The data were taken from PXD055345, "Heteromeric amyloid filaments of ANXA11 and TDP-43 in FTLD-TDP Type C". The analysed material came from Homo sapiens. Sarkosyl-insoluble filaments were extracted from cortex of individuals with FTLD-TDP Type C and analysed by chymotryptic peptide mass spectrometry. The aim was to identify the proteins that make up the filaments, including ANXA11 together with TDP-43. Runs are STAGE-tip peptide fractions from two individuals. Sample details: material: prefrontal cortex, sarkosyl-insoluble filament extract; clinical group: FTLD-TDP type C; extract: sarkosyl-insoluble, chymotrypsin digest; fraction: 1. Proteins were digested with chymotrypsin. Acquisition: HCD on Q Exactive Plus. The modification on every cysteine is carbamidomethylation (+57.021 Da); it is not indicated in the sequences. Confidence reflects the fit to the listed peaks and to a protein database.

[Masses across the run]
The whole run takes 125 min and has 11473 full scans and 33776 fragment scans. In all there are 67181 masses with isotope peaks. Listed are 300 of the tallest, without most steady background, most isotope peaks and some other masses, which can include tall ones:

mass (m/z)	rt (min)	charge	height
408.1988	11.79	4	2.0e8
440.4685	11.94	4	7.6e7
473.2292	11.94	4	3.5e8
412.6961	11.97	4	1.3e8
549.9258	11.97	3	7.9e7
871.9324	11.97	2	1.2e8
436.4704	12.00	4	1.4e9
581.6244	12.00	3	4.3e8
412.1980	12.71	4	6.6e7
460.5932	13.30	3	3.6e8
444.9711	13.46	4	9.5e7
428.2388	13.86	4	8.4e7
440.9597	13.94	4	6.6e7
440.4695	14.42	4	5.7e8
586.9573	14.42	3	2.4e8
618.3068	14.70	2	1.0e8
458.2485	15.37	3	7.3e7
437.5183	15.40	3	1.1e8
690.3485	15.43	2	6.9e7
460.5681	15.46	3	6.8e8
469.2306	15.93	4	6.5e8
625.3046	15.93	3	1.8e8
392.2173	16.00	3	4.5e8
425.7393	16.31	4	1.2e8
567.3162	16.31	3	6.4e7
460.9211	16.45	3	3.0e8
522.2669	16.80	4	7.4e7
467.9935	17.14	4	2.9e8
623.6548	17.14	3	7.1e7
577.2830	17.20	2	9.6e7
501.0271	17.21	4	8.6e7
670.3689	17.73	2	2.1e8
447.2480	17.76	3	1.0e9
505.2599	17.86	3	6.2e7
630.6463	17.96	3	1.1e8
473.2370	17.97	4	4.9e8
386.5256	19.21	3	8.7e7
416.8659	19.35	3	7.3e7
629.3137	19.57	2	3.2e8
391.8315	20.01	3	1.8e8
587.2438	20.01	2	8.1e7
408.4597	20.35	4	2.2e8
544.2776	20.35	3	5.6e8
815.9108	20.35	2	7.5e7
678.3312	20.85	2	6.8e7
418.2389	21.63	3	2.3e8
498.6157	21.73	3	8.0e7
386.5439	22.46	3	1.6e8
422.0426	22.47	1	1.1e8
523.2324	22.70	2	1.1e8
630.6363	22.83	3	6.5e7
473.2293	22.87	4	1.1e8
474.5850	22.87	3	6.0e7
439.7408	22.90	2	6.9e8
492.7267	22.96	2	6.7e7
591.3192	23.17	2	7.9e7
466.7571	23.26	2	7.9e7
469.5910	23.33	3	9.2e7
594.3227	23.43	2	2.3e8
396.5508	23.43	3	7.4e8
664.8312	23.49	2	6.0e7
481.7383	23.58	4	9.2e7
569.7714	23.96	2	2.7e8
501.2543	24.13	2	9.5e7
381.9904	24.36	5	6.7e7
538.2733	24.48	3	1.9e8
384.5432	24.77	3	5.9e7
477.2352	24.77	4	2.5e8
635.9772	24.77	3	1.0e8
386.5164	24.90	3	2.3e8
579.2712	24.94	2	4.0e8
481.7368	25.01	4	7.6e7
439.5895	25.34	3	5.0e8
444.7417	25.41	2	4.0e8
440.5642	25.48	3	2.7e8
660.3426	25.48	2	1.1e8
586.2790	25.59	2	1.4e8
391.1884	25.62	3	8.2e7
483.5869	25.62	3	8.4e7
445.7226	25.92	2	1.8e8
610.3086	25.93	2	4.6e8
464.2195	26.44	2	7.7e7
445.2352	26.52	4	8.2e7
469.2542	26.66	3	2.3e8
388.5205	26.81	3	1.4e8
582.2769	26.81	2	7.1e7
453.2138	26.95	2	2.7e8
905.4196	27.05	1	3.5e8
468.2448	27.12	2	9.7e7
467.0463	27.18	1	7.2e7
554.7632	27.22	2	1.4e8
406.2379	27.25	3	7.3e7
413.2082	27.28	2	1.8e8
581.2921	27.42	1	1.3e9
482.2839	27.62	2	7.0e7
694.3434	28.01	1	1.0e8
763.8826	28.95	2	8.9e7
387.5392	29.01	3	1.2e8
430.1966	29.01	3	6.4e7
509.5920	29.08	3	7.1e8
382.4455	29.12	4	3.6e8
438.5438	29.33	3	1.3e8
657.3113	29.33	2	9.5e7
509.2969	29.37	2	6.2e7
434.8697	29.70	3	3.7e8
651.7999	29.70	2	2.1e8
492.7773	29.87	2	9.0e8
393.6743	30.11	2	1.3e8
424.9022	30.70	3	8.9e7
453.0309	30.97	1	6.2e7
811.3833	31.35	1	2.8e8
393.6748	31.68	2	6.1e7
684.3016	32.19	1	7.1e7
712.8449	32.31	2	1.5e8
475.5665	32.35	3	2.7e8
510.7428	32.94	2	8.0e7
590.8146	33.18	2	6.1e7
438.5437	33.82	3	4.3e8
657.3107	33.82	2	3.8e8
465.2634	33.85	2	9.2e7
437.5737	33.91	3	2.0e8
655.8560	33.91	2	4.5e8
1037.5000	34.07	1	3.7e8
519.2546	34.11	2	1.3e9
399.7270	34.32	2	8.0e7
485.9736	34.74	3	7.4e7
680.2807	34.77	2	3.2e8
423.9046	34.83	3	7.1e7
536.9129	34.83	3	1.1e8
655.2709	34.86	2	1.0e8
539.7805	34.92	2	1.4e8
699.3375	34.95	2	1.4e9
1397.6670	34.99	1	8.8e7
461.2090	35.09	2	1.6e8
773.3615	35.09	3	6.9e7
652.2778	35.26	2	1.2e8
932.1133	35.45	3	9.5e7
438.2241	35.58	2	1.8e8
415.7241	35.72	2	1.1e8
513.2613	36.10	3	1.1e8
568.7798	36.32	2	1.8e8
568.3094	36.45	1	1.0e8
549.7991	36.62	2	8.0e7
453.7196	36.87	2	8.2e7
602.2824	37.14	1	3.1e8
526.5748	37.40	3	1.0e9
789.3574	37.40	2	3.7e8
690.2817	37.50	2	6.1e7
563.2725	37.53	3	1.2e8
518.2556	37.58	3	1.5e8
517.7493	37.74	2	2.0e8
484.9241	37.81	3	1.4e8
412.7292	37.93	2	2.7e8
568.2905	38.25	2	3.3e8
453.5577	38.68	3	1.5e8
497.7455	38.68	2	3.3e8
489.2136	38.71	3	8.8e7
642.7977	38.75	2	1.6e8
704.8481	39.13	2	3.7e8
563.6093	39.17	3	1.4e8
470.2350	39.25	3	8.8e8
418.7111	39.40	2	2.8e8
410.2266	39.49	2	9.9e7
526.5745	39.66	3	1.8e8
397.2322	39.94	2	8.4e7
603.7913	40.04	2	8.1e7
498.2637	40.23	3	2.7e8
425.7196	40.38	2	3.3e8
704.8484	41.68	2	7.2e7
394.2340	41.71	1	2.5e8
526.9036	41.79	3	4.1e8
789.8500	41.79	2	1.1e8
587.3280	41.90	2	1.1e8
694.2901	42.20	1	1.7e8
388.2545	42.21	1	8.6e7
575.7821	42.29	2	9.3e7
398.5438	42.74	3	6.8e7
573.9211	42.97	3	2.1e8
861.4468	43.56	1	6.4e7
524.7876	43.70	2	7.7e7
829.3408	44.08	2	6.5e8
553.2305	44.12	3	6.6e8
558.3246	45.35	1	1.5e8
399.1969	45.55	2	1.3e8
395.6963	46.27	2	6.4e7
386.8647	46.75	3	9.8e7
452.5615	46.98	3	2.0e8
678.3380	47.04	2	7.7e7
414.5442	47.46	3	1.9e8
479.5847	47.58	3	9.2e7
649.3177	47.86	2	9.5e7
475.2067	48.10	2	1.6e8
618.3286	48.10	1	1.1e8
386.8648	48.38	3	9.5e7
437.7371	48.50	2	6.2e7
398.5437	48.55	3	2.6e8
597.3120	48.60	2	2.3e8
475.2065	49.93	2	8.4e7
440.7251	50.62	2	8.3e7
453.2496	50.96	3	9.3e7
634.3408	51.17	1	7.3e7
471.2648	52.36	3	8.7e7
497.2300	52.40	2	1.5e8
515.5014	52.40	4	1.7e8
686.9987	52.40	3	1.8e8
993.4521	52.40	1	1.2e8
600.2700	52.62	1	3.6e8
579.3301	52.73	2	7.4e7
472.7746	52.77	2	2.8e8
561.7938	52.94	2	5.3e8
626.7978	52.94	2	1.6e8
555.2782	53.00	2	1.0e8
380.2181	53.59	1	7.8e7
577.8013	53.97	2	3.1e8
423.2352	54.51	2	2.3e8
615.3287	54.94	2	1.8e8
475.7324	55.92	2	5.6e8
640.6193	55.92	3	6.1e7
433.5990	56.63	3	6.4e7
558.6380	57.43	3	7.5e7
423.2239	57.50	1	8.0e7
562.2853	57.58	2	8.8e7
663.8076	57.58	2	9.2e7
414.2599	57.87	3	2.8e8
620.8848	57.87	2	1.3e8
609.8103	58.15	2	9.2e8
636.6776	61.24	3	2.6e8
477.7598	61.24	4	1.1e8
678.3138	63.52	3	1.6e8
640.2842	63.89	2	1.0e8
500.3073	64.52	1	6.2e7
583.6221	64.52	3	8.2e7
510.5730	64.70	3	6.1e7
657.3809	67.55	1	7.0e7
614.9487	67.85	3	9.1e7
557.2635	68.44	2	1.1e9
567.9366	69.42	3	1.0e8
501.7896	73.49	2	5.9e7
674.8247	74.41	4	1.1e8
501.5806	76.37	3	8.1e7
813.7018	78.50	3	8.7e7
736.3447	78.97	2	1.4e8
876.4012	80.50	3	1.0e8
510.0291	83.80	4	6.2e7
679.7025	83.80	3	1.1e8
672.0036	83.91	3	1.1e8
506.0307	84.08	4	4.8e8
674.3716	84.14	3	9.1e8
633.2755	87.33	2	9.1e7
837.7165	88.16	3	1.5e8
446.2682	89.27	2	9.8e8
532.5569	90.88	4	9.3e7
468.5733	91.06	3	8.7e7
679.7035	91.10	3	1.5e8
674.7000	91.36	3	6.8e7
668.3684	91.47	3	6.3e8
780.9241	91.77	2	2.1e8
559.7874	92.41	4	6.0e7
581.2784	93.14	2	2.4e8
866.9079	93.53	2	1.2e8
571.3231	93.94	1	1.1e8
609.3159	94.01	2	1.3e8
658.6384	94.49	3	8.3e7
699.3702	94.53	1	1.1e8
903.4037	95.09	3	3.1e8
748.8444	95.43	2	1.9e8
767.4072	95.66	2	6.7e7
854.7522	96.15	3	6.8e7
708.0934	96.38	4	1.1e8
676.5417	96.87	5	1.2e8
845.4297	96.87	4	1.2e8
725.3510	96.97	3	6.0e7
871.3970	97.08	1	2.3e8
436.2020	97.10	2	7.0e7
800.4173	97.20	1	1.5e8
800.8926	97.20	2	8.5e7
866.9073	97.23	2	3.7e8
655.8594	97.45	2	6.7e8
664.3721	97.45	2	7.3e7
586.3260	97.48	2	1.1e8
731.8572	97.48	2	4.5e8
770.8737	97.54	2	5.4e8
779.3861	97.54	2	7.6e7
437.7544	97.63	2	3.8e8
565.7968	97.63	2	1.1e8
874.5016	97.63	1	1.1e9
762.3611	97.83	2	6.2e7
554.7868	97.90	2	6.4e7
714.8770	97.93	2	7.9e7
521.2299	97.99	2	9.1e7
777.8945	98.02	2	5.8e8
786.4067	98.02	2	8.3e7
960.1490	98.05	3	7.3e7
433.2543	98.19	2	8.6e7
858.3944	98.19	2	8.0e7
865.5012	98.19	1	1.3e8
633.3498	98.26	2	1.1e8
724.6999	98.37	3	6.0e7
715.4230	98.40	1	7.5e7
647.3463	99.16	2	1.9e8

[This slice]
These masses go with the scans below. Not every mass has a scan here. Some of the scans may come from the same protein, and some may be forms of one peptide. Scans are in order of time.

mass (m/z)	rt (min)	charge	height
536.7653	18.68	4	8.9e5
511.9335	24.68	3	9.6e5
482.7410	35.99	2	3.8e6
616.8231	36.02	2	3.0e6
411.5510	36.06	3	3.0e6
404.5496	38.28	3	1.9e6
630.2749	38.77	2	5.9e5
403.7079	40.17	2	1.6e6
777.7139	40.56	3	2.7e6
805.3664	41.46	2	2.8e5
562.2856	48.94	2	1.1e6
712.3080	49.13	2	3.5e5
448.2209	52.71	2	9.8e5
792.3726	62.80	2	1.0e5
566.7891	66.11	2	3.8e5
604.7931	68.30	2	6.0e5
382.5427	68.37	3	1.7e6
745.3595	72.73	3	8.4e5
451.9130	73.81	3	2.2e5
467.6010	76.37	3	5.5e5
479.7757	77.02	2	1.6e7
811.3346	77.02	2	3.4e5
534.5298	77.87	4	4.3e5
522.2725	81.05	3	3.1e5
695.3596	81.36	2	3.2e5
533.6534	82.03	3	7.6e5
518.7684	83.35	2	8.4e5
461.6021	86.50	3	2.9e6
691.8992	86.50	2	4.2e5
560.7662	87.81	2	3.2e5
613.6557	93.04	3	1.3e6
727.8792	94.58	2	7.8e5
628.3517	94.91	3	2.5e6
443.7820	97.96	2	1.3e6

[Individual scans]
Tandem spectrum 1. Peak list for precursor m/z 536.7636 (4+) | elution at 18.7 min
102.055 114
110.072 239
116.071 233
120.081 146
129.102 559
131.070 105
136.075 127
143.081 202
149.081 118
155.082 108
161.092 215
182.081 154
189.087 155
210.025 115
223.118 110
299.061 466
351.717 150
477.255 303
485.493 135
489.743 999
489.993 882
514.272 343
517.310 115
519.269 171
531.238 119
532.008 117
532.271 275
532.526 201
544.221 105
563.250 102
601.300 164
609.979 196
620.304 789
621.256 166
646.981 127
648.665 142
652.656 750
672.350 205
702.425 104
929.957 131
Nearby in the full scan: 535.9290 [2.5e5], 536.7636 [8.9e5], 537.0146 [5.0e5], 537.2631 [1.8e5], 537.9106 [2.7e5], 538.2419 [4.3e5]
Matched peaks: immonium E = 102.055 | a2 = 161.092 | b2 = 189.087 | y6++ = 351.717 | y20++++ = 489.743 | y20++++ 13C = 489.993 | y4 = 517.310 | y18+++ = 601.300 | y19+++ = 620.304 | y20+++ = 652.656 | y6 = 702.425 | y19++ = 929.957
Top candidate: STPGGASRDGSGPGEEGKQRTL
Reliability: toss-up
Not ruled out: nothing close

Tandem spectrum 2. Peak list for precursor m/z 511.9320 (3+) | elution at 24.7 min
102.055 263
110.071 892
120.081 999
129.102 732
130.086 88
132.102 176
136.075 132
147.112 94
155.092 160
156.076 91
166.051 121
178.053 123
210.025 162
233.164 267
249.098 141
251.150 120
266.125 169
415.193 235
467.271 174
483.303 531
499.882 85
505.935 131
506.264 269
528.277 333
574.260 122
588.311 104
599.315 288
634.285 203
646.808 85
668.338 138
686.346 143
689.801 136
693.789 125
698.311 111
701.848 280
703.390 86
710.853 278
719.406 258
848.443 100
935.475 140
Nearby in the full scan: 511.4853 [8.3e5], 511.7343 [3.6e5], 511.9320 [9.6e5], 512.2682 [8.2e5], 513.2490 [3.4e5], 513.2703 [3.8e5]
Matched peaks: immonium E = 102.055 | y1 = 132.102 | b3 = 415.193 | p-H2O+++ = 505.935 | b4 = 528.277 | b5 = 599.315 | b6-H2O = 668.338 | b6 = 686.346 | b12++ = 701.848 | y6 = 719.406 | y7 = 848.443 | y8 = 935.475
Top candidate: REELASESERSKL
Reliability: near certain
Not ruled out: nothing close

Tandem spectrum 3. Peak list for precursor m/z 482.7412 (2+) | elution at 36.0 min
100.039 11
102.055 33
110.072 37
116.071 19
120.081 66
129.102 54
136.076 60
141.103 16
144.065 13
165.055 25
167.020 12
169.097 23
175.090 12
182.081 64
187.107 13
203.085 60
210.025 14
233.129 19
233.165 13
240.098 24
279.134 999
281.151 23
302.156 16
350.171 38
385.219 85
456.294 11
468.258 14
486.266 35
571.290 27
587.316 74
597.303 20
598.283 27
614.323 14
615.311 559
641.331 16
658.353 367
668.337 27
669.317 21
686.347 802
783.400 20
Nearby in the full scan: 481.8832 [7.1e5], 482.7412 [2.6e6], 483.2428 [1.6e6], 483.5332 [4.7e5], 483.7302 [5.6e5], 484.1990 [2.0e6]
Matched peaks: immonium E = 102.055 | immonium Y = 136.076 | internal AP-CO = 141.103 | internal AP = 169.097 | y1 = 182.081 | y2 = 279.134 | y3 = 350.171 | b3 = 385.219 | b4-H2O = 468.258 | b4 = 486.266 | a5 = 587.316 | b5-H2O = 597.303 | b5-NH3 = 598.283 | b5 = 615.311 | a6 = 658.353 | b6-H2O = 668.337 | b6-NH3 = 669.317 | b6 = 686.347 | b7 = 783.400
Top candidate: RLDTEAPY
Reliability: likely
Not ruled out: RLESEAPY, long shot
The evidence is split between these peptides.

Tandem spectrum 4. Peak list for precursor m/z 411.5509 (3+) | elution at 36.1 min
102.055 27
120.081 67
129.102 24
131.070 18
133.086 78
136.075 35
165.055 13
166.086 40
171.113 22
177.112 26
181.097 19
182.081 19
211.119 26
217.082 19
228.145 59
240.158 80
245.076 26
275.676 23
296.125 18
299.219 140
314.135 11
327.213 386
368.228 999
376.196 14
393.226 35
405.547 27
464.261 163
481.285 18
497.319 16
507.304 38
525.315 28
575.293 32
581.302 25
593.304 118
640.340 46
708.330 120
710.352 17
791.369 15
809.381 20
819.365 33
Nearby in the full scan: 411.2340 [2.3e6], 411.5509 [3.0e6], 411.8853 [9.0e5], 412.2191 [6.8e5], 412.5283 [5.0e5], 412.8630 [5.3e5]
Matched peaks: immonium E = 102.055 | immonium F = 120.081 | y1 = 166.086 | internal AV = 171.113 | b2-NH3 = 211.119 | internal TD = 217.082 | b2 = 228.145 | internal DE = 245.076 | internal PTD-H2O = 296.125 | a3 = 299.219 | internal PTD = 314.135 | b3 = 327.213 | y3-NH3 = 376.196 | y3 = 393.226 | p-H2O+++ = 405.547 | y4 = 464.261 | a5 = 497.319 | b5-H2O = 507.304 | b5 = 525.315 | y5-H2O = 575.293 | y5 = 593.304 | b6 = 640.340 | y6 = 708.330 | y7-H2O = 791.369 | y7 = 809.381
Top candidate: RAVPTDEARAF
Reliability: near certain
Not ruled out: nothing close

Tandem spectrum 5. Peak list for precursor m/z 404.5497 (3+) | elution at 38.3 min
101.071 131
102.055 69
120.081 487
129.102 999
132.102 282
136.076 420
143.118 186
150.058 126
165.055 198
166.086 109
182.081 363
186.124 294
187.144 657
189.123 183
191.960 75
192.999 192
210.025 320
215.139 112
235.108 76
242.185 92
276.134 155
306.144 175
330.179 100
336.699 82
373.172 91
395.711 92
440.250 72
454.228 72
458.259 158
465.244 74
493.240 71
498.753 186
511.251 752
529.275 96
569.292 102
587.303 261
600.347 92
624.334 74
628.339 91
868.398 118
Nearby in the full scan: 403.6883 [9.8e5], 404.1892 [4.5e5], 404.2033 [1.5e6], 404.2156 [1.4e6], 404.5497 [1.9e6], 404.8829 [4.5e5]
Matched peaks: immonium E = 102.055 | immonium Y = 136.076 | y1 = 182.081 | internal GK = 186.124 | a2 = 187.144 | b2 = 215.139 | internal LK = 242.185 | internal GKGS = 330.179 | internal KDE = 373.172 | b4-H2O = 440.250 | y4 = 454.228 | b4 = 458.259 | y5-H2O = 493.240 | y9++ = 498.753 | y5 = 511.251 | b5-H2O = 569.292 | b5 = 587.303 | y6 = 624.334 | y8 = 868.398
Top candidate: TLKDEIGKGSY picked at isotope +1
Reliability: near certain
Not ruled out: nothing close

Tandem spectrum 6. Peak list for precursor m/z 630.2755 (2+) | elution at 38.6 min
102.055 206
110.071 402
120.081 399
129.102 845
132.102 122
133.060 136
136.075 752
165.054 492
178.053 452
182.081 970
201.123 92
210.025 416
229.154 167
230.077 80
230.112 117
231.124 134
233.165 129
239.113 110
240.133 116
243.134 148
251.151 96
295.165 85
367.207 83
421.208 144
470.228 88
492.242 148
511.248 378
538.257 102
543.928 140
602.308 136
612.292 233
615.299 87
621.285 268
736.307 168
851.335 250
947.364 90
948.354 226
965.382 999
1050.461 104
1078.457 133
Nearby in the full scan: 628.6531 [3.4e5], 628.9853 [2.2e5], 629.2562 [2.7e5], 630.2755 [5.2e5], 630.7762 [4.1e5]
Matched peaks: immonium E = 102.055 | immonium Y = 136.075 | y1 = 182.081 | internal DN = 230.077 | b2-H2O = 240.133 | y2 = 295.165 | b3 = 421.208 | b4 = 492.242 | b5 = 621.285 | b6 = 736.307 | b7 = 851.335 | b8-H2O = 947.364 | b8-NH3 = 948.354 | b8 = 965.382 | a9 = 1050.461 | b9 = 1078.457
Top candidate: KEYAEDDNIY
Reliability: near certain
Not ruled out: nothing close

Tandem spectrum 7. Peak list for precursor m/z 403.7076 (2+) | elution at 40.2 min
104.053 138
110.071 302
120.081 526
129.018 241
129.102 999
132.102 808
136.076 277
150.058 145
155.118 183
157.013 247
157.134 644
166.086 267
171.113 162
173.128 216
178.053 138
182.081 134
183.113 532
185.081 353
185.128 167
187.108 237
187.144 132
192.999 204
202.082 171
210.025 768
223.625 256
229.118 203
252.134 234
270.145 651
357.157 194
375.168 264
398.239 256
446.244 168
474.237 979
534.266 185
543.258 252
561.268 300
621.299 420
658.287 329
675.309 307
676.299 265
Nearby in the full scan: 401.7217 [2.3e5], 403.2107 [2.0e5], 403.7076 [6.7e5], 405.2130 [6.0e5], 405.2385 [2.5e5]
Matched peaks: immonium M = 104.053 | y1 = 132.102 | y2-NH3 = 229.118 | b3-H2O = 357.157 | b3 = 375.168 | a4 = 446.244 | b4 = 474.237 | b5-H2O = 543.258 | b5 = 561.268 | b6-NH3 = 658.287 | b6 = 675.309
Top candidate: KMDVSNL
Reliability: likely
Not ruled out: CLTVSNI, long shot
The evidence is split between these peptides.

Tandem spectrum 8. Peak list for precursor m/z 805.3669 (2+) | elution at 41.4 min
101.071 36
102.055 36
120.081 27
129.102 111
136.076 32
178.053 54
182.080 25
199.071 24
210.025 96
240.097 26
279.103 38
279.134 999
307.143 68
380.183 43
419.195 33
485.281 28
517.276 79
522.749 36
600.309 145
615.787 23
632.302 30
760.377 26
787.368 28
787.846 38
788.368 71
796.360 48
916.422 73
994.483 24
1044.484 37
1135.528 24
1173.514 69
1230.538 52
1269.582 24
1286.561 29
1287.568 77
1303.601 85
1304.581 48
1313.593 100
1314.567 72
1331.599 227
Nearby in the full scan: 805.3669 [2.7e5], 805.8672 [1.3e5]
Matched peaks: a1 = 101.071 | immonium E = 102.055 | immonium Y = 136.076 | y1 = 182.080 | y2 = 279.134 | y3 = 380.183 | y4-H2O = 419.195 | b4 = 485.281 | b9++ = 522.749 | b5 = 600.309 | b11++ = 615.787 | a7 = 760.377 | b7 = 788.368 | p-H2O++ = 796.360 | b8 = 916.422 | b9 = 1044.484 | b10 = 1173.514 | b11 = 1230.538 | a12 = 1303.601 | b12-H2O = 1313.593 | b12-NH3 = 1314.567 | b12 = 1331.599
Top candidate: QRTVDGMQQEGTPY
Reliability: near certain
Not ruled out: nothing close

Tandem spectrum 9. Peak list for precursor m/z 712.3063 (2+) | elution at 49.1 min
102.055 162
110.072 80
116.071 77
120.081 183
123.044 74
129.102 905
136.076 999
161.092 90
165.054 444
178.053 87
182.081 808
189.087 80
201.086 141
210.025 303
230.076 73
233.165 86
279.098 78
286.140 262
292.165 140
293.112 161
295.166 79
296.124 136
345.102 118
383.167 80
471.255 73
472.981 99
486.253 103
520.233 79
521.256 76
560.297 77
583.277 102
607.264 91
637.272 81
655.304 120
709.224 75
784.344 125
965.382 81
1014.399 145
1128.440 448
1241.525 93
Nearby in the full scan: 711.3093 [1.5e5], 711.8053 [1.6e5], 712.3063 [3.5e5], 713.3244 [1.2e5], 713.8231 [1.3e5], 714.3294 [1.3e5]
Matched peaks: immonium E = 102.055 | immonium Y = 136.076 | y1 = 182.081 | b2 = 292.165 | y2 = 295.166 | internal DDN = 345.102 | b5 = 655.304 | b6 = 784.344 | b8 = 1014.399 | b9 = 1128.440 | b10 = 1241.525
Top candidate: YKEYAEDDNIY picked at isotope +1
Reliability: near certain
Not ruled out: nothing close

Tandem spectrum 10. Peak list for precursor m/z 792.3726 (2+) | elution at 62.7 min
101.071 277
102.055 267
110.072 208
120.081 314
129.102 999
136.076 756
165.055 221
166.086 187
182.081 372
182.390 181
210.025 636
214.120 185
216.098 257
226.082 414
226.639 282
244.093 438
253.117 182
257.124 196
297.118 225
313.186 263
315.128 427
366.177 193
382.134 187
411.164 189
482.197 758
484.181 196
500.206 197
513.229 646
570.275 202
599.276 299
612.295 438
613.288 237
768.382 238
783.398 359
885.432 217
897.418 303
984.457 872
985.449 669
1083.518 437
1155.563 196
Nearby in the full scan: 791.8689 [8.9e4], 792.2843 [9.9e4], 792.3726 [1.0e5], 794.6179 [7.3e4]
Matched peaks: a1 = 102.055 | immonium H = 110.072 | a2 = 216.098 | b2-H2O = 226.082 | b2 = 244.093 | internal ANA = 257.124 | b3-H2O = 297.118 | b3 = 315.128 | internal VHE = 366.177 | internal HED = 382.134 | b4-H2O = 411.164 | b5-H2O = 482.197 | b5 = 500.206 | y4 = 513.229 | b6 = 599.276 | y5 = 612.295 | y7 = 768.382 | y8 = 897.418 | y9 = 984.457 | y10 = 1083.518
Top candidate: ENANAVSEGVVHEDL picked at isotope +1
Reliability: near certain
Not ruled out: nothing close

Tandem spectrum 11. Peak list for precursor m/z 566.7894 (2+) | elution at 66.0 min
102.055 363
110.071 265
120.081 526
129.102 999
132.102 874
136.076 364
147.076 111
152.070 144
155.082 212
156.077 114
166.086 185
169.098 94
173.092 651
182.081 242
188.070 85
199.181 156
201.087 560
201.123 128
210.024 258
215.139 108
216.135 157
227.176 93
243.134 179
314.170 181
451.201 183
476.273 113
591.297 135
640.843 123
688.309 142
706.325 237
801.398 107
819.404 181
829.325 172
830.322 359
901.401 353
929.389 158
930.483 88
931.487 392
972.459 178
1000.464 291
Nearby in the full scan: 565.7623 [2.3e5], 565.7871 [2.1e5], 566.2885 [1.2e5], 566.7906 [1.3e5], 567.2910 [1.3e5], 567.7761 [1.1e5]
Matched peaks: a1 = 102.055 | y1 = 132.102 | a2 = 173.092 | b2 = 201.087 | y2-H2O = 243.134 | b3 = 314.170 | y4 = 476.273 | y5 = 591.297 | y6-H2O = 688.309 | y6 = 706.325 | y7-H2O = 801.398 | y7 = 819.404
Top candidate: EALLDDSKEL
Reliability: near certain
Not ruled out: nothing close

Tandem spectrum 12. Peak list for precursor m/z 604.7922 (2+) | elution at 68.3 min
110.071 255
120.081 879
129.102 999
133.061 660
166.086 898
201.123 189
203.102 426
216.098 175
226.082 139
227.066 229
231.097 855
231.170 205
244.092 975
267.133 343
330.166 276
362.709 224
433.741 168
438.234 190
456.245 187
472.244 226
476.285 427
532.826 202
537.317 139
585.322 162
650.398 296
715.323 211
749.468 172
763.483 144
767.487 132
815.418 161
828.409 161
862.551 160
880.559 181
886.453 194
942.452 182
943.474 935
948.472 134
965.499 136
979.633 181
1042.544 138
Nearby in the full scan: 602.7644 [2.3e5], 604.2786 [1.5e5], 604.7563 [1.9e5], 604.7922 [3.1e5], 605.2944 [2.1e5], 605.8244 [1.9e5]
Matched peaks: immonium F = 120.081 | y1 = 166.086 | a2 = 216.098 | b2-H2O = 226.082 | b2-NH3 = 227.066 | b2 = 244.092 | y2 = 267.133 | b6 = 715.323 | b7 = 828.409 | b8 = 942.452 | y8-NH3 = 948.472 | y8 = 965.499
Top candidate: DQLDKDINTF
Reliability: near certain
Not ruled out: nothing close

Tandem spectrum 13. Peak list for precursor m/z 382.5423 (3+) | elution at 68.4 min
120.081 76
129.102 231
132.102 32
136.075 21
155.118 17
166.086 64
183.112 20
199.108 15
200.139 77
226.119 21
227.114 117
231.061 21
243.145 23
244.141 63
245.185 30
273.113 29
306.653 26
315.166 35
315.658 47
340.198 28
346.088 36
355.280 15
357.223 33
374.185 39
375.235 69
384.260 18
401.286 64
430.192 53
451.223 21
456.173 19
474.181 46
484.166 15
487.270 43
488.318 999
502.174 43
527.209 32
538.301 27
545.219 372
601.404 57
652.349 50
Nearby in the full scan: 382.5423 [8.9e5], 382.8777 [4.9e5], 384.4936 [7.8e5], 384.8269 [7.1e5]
Matched peaks: y1 = 132.102 | b2-NH3 = 183.112 | b2 = 200.139 | internal DD = 231.061 | internal SR = 244.141 | y2 = 245.185 | b5++ = 273.113 | b3 = 315.166 | internal DDD = 346.088 | internal ISR = 357.223 | y3-NH3 = 384.260 | y3 = 401.286 | b4 = 430.192 | b8++ = 451.223 | internal KDDD = 474.181 | y4 = 488.318 | b5-H2O = 527.209 | b5 = 545.219 | y5 = 601.404
Top candidate: AKDDDISRLL
Reliability: near certain
Not ruled out: nothing close

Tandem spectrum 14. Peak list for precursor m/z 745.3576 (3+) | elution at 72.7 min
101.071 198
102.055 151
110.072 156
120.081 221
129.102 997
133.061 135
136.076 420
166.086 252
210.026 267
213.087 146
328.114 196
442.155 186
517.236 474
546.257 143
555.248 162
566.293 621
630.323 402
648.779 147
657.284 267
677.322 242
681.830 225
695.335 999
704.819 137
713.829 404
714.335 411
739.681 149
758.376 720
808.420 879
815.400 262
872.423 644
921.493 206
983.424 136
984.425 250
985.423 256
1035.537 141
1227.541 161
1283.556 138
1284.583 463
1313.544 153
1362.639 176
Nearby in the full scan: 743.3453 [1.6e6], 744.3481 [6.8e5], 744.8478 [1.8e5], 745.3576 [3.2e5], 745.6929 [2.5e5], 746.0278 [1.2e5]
Matched peaks: immonium Q = 101.071 | immonium E = 102.055 | immonium F = 120.081 | y1 = 166.086 | internal PD = 213.087 | internal PDD = 328.114 | internal PDDN = 442.155 | b5 = 517.236 | y6 = 566.293 | b6 = 630.323 | b13-NH3++ = 648.779 | b13++ = 657.284 | y7-H2O = 677.322 | y13++ = 681.830 | y7 = 695.335 | b14-H2O++ = 704.819 | b14++ = 713.829 | b14++ 13C = 714.335 | p-NH3+++ = 739.681 | b7 = 758.376 | y8 = 808.420 | b8 = 815.400 | b9 = 872.423 | y9 = 921.493 | y10 = 1035.537 | y13 = 1362.639
Top candidate: SRSGELQGGPDDNLIEGGGTKF
Reliability: near certain
Not ruled out: nothing close

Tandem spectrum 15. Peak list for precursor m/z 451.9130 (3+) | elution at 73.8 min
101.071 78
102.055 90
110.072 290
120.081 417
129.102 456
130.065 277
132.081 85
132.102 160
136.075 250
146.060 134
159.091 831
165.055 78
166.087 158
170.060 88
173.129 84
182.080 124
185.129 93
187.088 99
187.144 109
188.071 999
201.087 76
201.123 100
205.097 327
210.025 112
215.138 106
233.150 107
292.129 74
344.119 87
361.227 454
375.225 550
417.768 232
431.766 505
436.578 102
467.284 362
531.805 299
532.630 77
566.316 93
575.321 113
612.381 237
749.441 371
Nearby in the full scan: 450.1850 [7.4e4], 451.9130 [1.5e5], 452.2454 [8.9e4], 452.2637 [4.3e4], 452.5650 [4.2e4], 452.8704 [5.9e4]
Matched peaks: immonium Q = 101.071 | immonium E = 102.055 | immonium H = 110.072 | immonium W = 159.091 | internal LA = 185.129 | y1-H2O = 187.088 | a2 = 187.144 | internal AE = 201.087 | y1 = 205.097 | b2 = 215.138 | y2 = 292.129 | b6++ = 375.225 | b7++ = 431.766 | b8++ = 467.284 | b9++ = 531.805 | b10-H2O++ = 566.316 | b10++ = 575.321 | b5 = 612.381 | b6 = 749.441
Top candidate: LTRLQHLAESW
Reliability: near certain
Not ruled out: nothing close

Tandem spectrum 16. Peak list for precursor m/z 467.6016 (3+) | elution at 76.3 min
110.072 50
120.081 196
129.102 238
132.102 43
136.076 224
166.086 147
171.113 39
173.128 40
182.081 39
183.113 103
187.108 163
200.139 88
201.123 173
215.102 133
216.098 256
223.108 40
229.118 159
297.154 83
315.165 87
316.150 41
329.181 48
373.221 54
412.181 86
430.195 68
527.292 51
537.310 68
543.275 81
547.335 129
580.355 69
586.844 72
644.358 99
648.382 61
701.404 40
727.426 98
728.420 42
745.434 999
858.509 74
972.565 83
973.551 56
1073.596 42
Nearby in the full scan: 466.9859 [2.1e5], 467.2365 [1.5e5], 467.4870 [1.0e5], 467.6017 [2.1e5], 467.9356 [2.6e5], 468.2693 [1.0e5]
Matched peaks: immonium F = 120.081 | y1 = 166.086 | internal DV-CO = 187.108 | a2 = 201.123 | internal DV = 215.102 | internal TN = 216.098 | b2 = 229.118 | internal VTN-H2O = 297.154 | internal VTN = 315.165 | internal DVT = 316.150 | internal TNL = 329.181 | y6++ = 373.221 | internal DVTN = 430.195 | y9++ = 537.310 | b5 = 543.275 | y4 = 547.335 | internal PTPRK = 580.355 | y10++ = 586.844 | y11++ = 644.358 | y5 = 648.382 | y6-H2O = 727.426 | y6 = 745.434 | y8 = 972.565
Top candidate: IDVTNLPTPRKF
Reliability: near certain
Not ruled out: nothing close

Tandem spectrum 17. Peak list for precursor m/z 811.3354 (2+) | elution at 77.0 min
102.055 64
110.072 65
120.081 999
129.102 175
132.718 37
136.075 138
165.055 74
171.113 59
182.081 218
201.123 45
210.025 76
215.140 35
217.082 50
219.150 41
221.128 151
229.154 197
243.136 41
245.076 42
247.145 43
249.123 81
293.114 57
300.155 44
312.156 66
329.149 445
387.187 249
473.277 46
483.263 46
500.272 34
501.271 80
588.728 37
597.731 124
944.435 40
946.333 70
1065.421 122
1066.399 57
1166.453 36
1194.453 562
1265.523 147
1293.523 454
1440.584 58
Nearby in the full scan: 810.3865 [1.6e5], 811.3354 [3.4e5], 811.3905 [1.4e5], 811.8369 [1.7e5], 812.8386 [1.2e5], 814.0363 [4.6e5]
Matched peaks: immonium E = 102.055 | immonium F = 120.081 | immonium Y = 136.075 | y1 = 182.081 | internal DE-CO = 217.082 | internal VF-CO = 219.150 | a2 = 221.128 | internal DE = 245.076 | internal VF = 247.145 | b2 = 249.123 | y2 = 329.149 | b10-H2O++ = 588.728 | b10++ = 597.731 | b9 = 1065.421 | a10 = 1166.453 | b10 = 1194.453 | a11 = 1265.523 | b11 = 1293.523 | b12 = 1440.584
Top candidate: TFDADRDEDEVFY
Reliability: very likely
Not ruled out: nothing close

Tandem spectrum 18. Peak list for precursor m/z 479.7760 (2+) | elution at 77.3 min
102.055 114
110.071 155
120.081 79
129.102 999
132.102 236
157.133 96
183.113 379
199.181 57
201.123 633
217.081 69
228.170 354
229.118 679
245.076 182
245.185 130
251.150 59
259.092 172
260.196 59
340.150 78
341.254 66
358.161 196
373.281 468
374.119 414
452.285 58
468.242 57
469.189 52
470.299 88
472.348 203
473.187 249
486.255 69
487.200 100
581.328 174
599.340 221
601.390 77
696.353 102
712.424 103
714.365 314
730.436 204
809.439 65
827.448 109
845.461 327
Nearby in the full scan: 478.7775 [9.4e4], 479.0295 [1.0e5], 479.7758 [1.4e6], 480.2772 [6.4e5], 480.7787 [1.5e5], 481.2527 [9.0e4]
Matched peaks: immonium E = 102.055 | y1 = 132.102 | a2 = 201.123 | internal DE-CO = 217.081 | internal VK = 228.170 | b2 = 229.118 | internal DE = 245.076 | y2 = 245.185 | internal EE = 259.092 | b3-H2O = 340.150 | internal VKL = 341.254 | b3 = 358.161 | y3 = 373.281 | internal DEE = 374.119 | b4-H2O = 469.189 | internal EVKL = 470.299 | y4 = 472.348 | internal DEEV = 473.187 | internal EEVK = 486.255 | b4 = 487.200 | y5 = 601.390 | b6-H2O = 696.353 | y6-H2O = 712.424 | b6 = 714.365 | y6 = 730.436 | b7-H2O = 809.439 | b7 = 827.448 | y7 = 845.461
Top candidate: LDEEVKLI
Reliability: very likely
Not ruled out: nothing close

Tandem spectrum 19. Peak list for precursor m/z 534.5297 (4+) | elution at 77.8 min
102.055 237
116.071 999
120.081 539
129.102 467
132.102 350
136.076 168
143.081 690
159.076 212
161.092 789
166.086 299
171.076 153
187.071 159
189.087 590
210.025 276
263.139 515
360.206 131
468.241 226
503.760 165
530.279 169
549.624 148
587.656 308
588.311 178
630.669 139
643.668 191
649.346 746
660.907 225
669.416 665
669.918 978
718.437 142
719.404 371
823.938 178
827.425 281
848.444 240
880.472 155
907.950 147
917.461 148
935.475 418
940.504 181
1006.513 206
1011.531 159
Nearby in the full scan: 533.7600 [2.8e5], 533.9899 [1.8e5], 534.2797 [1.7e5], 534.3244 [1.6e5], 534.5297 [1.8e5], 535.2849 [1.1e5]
Matched peaks: immonium E = 102.055 | y1 = 132.102 | a2 = 161.092 | b2-H2O = 171.076 | b2 = 189.087 | y6++ = 360.206 | y8++ = 468.241 | y9++ = 503.760 | y14+++ = 549.624 | y17+++ = 649.346 | y6 = 719.404 | y14++ = 823.938 | y7 = 848.444 | y15++ = 880.472 | y8-H2O = 917.461 | y8 = 935.475 | y9 = 1006.513
Top candidate: STGELLREELASESERSKL picked at isotope +1
Reliability: very likely
Not ruled out: nothing close

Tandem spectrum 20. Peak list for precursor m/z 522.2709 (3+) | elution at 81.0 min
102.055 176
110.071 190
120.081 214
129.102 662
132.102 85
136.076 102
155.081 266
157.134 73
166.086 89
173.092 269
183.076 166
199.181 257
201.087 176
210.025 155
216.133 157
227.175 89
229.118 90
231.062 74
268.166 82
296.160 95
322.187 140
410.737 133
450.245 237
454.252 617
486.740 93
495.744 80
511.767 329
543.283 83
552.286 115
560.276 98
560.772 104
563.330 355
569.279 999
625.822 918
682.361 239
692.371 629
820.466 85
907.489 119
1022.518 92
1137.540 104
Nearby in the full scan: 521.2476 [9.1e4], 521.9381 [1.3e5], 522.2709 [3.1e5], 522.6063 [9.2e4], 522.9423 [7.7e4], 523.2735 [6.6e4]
Matched peaks: a1 = 102.055 | immonium F = 120.081 | y1 = 166.086 | a2 = 173.092 | b2-H2O = 183.076 | internal LL-CO = 199.181 | b2 = 201.087 | internal SK = 216.133 | internal LL = 227.175 | internal LD = 229.118 | internal DD = 231.062 | b3-H2O = 296.160 | y2 = 322.187 | y6++ = 410.737 | y3 = 450.245 | y7++ = 454.252 | y8++ = 511.767 | y9-H2O++ = 560.276 | y9-NH3++ = 560.772 | y4 = 563.330 | y9++ = 569.279 | y10++ = 625.822 | y11++ = 682.361 | y5 = 692.371 | y6 = 820.466 | y7 = 907.489 | y8 = 1022.518 | y9 = 1137.540
Top candidate: EALLDDSKELQRF picked at isotope +1
Reliability: near certain
Not ruled out: nothing close

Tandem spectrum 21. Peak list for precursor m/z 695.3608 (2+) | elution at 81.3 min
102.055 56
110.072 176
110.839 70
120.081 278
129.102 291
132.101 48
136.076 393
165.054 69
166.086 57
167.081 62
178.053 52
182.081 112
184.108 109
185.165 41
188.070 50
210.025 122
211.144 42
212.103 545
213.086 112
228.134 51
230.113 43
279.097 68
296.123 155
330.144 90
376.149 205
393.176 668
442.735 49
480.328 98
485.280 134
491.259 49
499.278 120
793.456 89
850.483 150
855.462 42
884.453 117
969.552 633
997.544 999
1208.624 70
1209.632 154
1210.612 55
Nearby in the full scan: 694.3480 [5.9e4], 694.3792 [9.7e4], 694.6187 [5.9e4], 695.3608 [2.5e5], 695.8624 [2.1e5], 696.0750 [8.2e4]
Matched peaks: immonium E = 102.055 | immonium F = 120.081 | immonium Y = 136.076 | y1 = 182.081 | internal PN-CO = 184.108 | b2 = 211.144 | internal PN = 212.103 | y2-NH3 = 279.097 | y2 = 296.123 | y3-NH3 = 376.149 | y3 = 393.176 | b4 = 480.328 | b9++ = 499.278 | b7 = 793.456 | b8 = 850.483 | a9 = 969.552 | b9 = 997.544
Top candidate: LPLRPSEGFPNY
Reliability: near certain
Not ruled out: nothing close

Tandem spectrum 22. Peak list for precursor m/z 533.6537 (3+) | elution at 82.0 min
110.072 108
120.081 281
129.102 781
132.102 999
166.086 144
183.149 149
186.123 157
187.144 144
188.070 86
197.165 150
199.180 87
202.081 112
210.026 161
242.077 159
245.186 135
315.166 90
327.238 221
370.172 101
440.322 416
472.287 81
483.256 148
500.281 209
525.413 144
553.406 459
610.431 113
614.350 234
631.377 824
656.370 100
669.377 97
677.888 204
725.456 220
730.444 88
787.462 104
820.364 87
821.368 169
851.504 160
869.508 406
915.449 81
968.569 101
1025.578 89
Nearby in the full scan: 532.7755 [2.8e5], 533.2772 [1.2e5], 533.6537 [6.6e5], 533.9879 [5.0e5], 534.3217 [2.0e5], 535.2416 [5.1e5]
Matched peaks: y1 = 132.102 | internal GK = 186.123 | internal SN = 202.081 | y2 = 245.186 | internal SNL = 315.166 | b3 = 327.238 | b4 = 440.322 | a5 = 525.413 | b5 = 553.406 | b6 = 610.431 | y6-NH3 = 614.350 | y6 = 631.377 | b14-NH3++ = 669.377 | b14++ = 677.888 | b7 = 725.456 | y7 = 730.444 | y8 = 787.462 | b9-H2O = 851.504 | b9 = 869.508 | b10 = 968.569
Top candidate: KVVLIGDSGVGKSNLL
Reliability: near certain
Not ruled out: nothing close

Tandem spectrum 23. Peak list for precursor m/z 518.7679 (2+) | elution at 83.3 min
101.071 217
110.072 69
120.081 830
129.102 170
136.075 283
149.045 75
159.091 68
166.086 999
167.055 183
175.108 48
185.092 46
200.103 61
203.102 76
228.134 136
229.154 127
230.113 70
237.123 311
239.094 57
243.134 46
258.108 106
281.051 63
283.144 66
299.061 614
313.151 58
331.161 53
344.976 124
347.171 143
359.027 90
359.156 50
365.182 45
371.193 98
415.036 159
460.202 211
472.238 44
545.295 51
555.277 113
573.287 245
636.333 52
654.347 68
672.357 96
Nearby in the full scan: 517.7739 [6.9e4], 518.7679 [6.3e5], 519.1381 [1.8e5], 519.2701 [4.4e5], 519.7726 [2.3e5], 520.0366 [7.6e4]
Matched peaks: immonium Q = 101.071 | immonium F = 120.081 | y1 = 166.086 | a2 = 175.108 | b2-H2O = 185.092 | internal QA = 200.103 | b2 = 203.102 | internal VQ = 228.134 | internal TQ = 230.113 | y2 = 237.123 | internal EL = 243.134 | internal QE = 258.108 | b3-H2O = 313.151 | b3 = 331.161 | y3-H2O = 347.171 | internal TQE = 359.156 | y3 = 365.182 | internal QEL = 371.193 | b4 = 460.202 | internal TQEL = 472.238 | a5 = 545.295 | b5-H2O = 555.277 | b5 = 573.287 | b6-H2O = 654.347 | b6 = 672.357
Top candidate: TTQELVQAF
Reliability: near certain
Not ruled out: nothing close

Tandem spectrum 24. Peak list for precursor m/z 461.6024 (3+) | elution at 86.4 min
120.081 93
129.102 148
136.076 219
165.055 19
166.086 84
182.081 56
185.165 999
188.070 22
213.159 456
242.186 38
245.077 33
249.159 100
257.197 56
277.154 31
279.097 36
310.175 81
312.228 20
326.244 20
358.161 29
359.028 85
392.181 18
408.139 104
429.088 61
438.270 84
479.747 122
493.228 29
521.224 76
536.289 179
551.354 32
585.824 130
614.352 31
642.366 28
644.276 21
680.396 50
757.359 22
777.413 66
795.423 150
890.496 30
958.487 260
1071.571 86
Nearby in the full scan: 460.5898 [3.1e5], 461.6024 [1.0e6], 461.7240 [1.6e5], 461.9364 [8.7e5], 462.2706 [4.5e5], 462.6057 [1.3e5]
Matched peaks: immonium Y = 136.076 | y1 = 182.081 | a2 = 185.165 | b2 = 213.159 | internal IK = 242.186 | internal DE = 245.077 | internal LY-CO = 249.159 | internal KK = 257.197 | internal LY = 277.154 | internal YD = 279.097 | y2 = 310.175 | b3 = 312.228 | internal LVL = 326.244 | internal DEI = 358.161 | internal LYD = 392.181 | internal YDE = 408.139 | y3 = 438.270 | y7++ = 479.747 | internal LYDE = 521.224 | y8++ = 536.289 | y4 = 551.354 | y9++ = 585.824 | y10++ = 642.366 | y5 = 680.396 | y6-H2O = 777.413 | y6 = 795.423 | y7 = 958.487 | y8 = 1071.571
Top candidate: VLVLYDEIKKY
Reliability: near certain
Not ruled out: nothing close

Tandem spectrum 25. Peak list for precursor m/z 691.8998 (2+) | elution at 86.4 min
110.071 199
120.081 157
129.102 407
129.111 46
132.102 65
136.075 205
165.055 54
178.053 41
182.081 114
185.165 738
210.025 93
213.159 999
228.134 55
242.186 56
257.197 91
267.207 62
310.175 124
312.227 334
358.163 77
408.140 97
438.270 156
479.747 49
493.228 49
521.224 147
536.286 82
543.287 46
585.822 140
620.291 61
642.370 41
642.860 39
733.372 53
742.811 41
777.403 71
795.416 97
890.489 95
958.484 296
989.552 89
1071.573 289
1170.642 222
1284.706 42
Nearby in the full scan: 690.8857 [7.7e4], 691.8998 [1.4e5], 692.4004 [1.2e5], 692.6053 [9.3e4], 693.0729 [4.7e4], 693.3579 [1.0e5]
The same neutral mass as scan 24, in a different charge state and at about the same time. Recurring here: that scan's y3, y6, y7, y7++, y8, y8++, y9++ and y10++.
Matched peaks: immonium Y = 136.075 | y1 = 182.081 | a2 = 185.165 | b2 = 213.159 | internal IK = 242.186 | internal KK = 257.197 | y2 = 310.175 | b3 = 312.227 | internal DEI = 358.163 | internal YDE = 408.140 | y3 = 438.270 | y7++ = 479.747 | internal LYDE = 521.224 | y8++ = 536.286 | y9++ = 585.822 | y10++ = 642.370 | y6-H2O = 777.403 | y6 = 795.416 | y7 = 958.484 | y8 = 1071.573 | y9 = 1170.642
Top candidate: VLVLYDEIKKY
Reliability: near certain
Not ruled out: nothing close

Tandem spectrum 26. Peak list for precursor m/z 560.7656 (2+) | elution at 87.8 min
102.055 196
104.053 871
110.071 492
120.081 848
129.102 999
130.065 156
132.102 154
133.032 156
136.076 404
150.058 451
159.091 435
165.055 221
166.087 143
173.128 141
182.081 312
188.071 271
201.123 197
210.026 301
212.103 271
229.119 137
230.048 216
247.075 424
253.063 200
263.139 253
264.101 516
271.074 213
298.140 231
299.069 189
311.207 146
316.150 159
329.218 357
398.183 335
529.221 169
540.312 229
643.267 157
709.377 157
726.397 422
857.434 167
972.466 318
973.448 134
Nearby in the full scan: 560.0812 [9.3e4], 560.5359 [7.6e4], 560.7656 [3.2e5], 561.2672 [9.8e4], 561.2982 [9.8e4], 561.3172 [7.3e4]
Matched peaks: immonium M = 104.053 | y1 = 150.058 | immonium W = 159.091 | y2-NH3 = 247.075 | y2 = 264.101 | b3-H2O = 311.207 | b3 = 329.218 | internal PNW = 398.183 | internal PNWM = 529.221 | b5 = 540.312 | internal PNWMN = 643.267 | b6 = 726.397 | b7 = 857.434
Top candidate: KSLPNWMNM
Reliability: near certain
Not ruled out: nothing close

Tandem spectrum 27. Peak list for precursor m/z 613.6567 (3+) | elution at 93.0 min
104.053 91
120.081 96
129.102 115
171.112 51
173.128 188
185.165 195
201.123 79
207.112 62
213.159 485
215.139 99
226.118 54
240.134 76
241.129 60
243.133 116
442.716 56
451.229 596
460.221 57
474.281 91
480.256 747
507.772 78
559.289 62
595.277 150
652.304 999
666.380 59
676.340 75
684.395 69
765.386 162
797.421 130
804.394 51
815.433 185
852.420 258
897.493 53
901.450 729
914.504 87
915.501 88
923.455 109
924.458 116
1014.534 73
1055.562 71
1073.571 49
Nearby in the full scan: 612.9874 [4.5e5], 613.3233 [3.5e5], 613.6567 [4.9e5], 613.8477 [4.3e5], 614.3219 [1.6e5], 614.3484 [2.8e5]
Matched peaks: immonium M = 104.053 | immonium F = 120.081 | internal VA = 171.112 | internal SL-CO = 173.128 | internal SL = 201.123 | a2 = 215.139 | b2 = 243.133 | internal KEAM = 460.221 | y4 = 480.256 | y5 = 595.277 | y6 = 652.304 | b6-H2O = 666.380 | b6 = 684.395 | y7 = 765.386 | b7-H2O = 797.421 | b7 = 815.433 | y8 = 852.420 | b8 = 914.504 | b8 13C = 915.501 | y9 = 923.455 | y9 13C = 924.458
Top candidate: ELLKEAMVASLGDTRGF picked at isotope +2
Reliability: near certain
Not ruled out: nothing close

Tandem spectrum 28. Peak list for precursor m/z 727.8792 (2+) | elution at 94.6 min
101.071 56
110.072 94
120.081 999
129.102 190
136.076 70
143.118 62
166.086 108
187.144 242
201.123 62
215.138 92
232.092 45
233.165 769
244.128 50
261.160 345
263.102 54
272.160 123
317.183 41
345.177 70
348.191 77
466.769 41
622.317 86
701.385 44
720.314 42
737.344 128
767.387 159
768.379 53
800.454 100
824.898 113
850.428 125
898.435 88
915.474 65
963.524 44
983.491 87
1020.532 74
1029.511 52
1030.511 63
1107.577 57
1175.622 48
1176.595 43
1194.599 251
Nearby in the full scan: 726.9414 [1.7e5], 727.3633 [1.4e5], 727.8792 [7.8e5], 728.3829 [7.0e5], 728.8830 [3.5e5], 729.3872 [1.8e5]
Matched peaks: immonium F = 120.081 | y1 = 166.086 | internal LS = 201.123 | internal SSG = 232.092 | a2 = 233.165 | internal DK = 244.128 | b2 = 261.160 | y2-NH3 = 263.102 | internal LSSG = 345.177 | b3 = 348.191 | y5 = 622.317 | y6-NH3 = 720.314 | y6 = 737.344 | y7 = 850.428 | y9 = 1020.532 | y10 = 1107.577 | b11 = 1175.622 | y11-H2O = 1176.595 | y11 = 1194.599
Top candidate: FLSSGLIDKVDNF
Reliability: near certain
Not ruled out: nothing close

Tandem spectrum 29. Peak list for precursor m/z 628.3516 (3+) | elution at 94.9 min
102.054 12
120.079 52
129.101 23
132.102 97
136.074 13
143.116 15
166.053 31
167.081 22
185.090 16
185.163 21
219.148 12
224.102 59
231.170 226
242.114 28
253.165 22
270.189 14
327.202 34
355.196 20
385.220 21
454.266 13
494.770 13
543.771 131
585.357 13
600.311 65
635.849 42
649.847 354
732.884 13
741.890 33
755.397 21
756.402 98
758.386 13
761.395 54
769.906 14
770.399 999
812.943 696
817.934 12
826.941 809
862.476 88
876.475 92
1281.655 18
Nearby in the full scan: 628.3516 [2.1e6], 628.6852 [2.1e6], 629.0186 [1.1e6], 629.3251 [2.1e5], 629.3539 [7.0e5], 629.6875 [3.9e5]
Matched peaks: immonium E = 102.054 | y1 = 132.102 | internal PS-H2O = 167.081 | internal PS = 185.090 | internal PSG-H2O = 224.102 | y2 = 231.170 | internal PSG = 242.114 | b2-NH3 = 253.165 | b2 = 270.189 | internal PSGI = 355.196 | b3 = 385.220 | internal PSGIV = 454.266 | b9++ = 543.771 | y6 = 585.357 | b10++ = 600.311 | b11++ = 649.847 | b13-H2O++ = 732.884 | b13++ = 741.890 | b6 = 758.386 | b14-H2O++ = 761.395 | b14++ = 770.399 | b15-H2O++ = 817.934 | b15++ = 826.941 | b16++ = 876.475 | b11-NH3 = 1281.655
Top candidate: IRDIMERGDLVPSGIVL
Reliability: near certain
Not ruled out: nothing close

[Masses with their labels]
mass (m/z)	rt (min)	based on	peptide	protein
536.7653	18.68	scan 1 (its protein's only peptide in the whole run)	STPGGASRDGSGPGEEGKQRTL (uncertain)	EXOC8, if the peptide is right (rests on one peptide)
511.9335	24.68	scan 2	REELASESERSKL	AK5
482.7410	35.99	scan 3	RLDTEAPY (uncertain)	KPRP (or a close relative), a contaminant, if the peptide is right
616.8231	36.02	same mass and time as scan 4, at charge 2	RAVPTDEARAF	RAB11B (or a close relative)
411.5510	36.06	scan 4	RAVPTDEARAF	RAB11B (or a close relative)
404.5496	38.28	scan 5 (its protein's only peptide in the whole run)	TLKDEIGKGSY picked at isotope +1	CAMKK2 (rests on one peptide)
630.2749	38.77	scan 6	KEYAEDDNIY	OTUB1
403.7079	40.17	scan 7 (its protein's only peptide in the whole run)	KMDVSNL (uncertain)	ARHGAP39, if the peptide is right (rests on one peptide)
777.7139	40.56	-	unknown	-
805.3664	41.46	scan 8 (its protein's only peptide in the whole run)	QRTVDGMQQEGTPY	GART (rests on one peptide)
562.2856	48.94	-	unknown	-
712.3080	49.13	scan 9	YKEYAEDDNIY picked at isotope +1	OTUB1
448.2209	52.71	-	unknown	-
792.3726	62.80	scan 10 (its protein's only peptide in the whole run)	ENANAVSEGVVHEDL picked at isotope +1	NOP56 (rests on one peptide)
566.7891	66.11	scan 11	EALLDDSKEL	OTUB1
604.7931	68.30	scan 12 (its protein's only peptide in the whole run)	DQLDKDINTF	NOP56 (rests on one peptide)
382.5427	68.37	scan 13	AKDDDISRLL	EXOC4
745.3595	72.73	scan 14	SRSGELQGGPDDNLIEGGGTKF	EXOC4
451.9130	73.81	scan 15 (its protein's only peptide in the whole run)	LTRLQHLAESW	HUWE1 (rests on one peptide)
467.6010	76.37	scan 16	IDVTNLPTPRKF	EXOC4
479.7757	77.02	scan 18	LDEEVKLI	-
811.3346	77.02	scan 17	TFDADRDEDEVFY	AK5
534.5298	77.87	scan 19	STGELLREELASESERSKL picked at isotope +1	AK5
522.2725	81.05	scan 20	EALLDDSKELQRF picked at isotope +1	OTUB1
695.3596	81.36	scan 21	LPLRPSEGFPNY	KPRP (or a close relative), a contaminant
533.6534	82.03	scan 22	KVVLIGDSGVGKSNLL	RAB11B (or a close relative)
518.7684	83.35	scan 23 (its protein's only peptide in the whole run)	TTQELVQAF	AHSA1 (rests on one peptide)
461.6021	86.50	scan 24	VLVLYDEIKKY	SLC25A5 (or a close relative)
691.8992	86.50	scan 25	VLVLYDEIKKY	SLC25A5 (or a close relative)
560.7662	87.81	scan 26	KSLPNWMNM	EXOC4
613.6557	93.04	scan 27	ELLKEAMVASLGDTRGF picked at isotope +2	AK5
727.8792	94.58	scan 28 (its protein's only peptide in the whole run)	FLSSGLIDKVDNF	TMEM43 (rests on one peptide)
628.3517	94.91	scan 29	IRDIMERGDLVPSGIVL	AK5
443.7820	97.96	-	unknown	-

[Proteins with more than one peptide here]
- Scans 2, 17, 19, 27 and 29: 5 peptides of Adenylate kinase isoenzyme 5 (AK5, Q9Y6K8). These scans cover residues 297-309 and 406-458 of its 562 residues.
- Scans 4 and 22: 2 peptides of Ras-related protein Rab-11B (RAB11B, Q15907). These scans cover residues 13-28 and 132-142 of its 218 residues. Each could also come from a close relative.
- Scans 6, 9, 11 and 20: 4 peptides of Ubiquitin thioesterase OTUB1 (OTUB1, Q96FW1). These scans cover residues 58-68 and 102-114 of its 271 residues.
- Scans 10 and 12: 2 peptides of Nucleolar protein 56 (NOP56, O00567). These scans cover residues 62-76 and 176-185 of its 594 residues.
- Scans 13, 14, 16 and 26: 4 peptides of Exocyst complex component 4 (EXOC4, Q96A65). These scans cover residues 230-241, 466-487 and 640-658 of its 974 residues.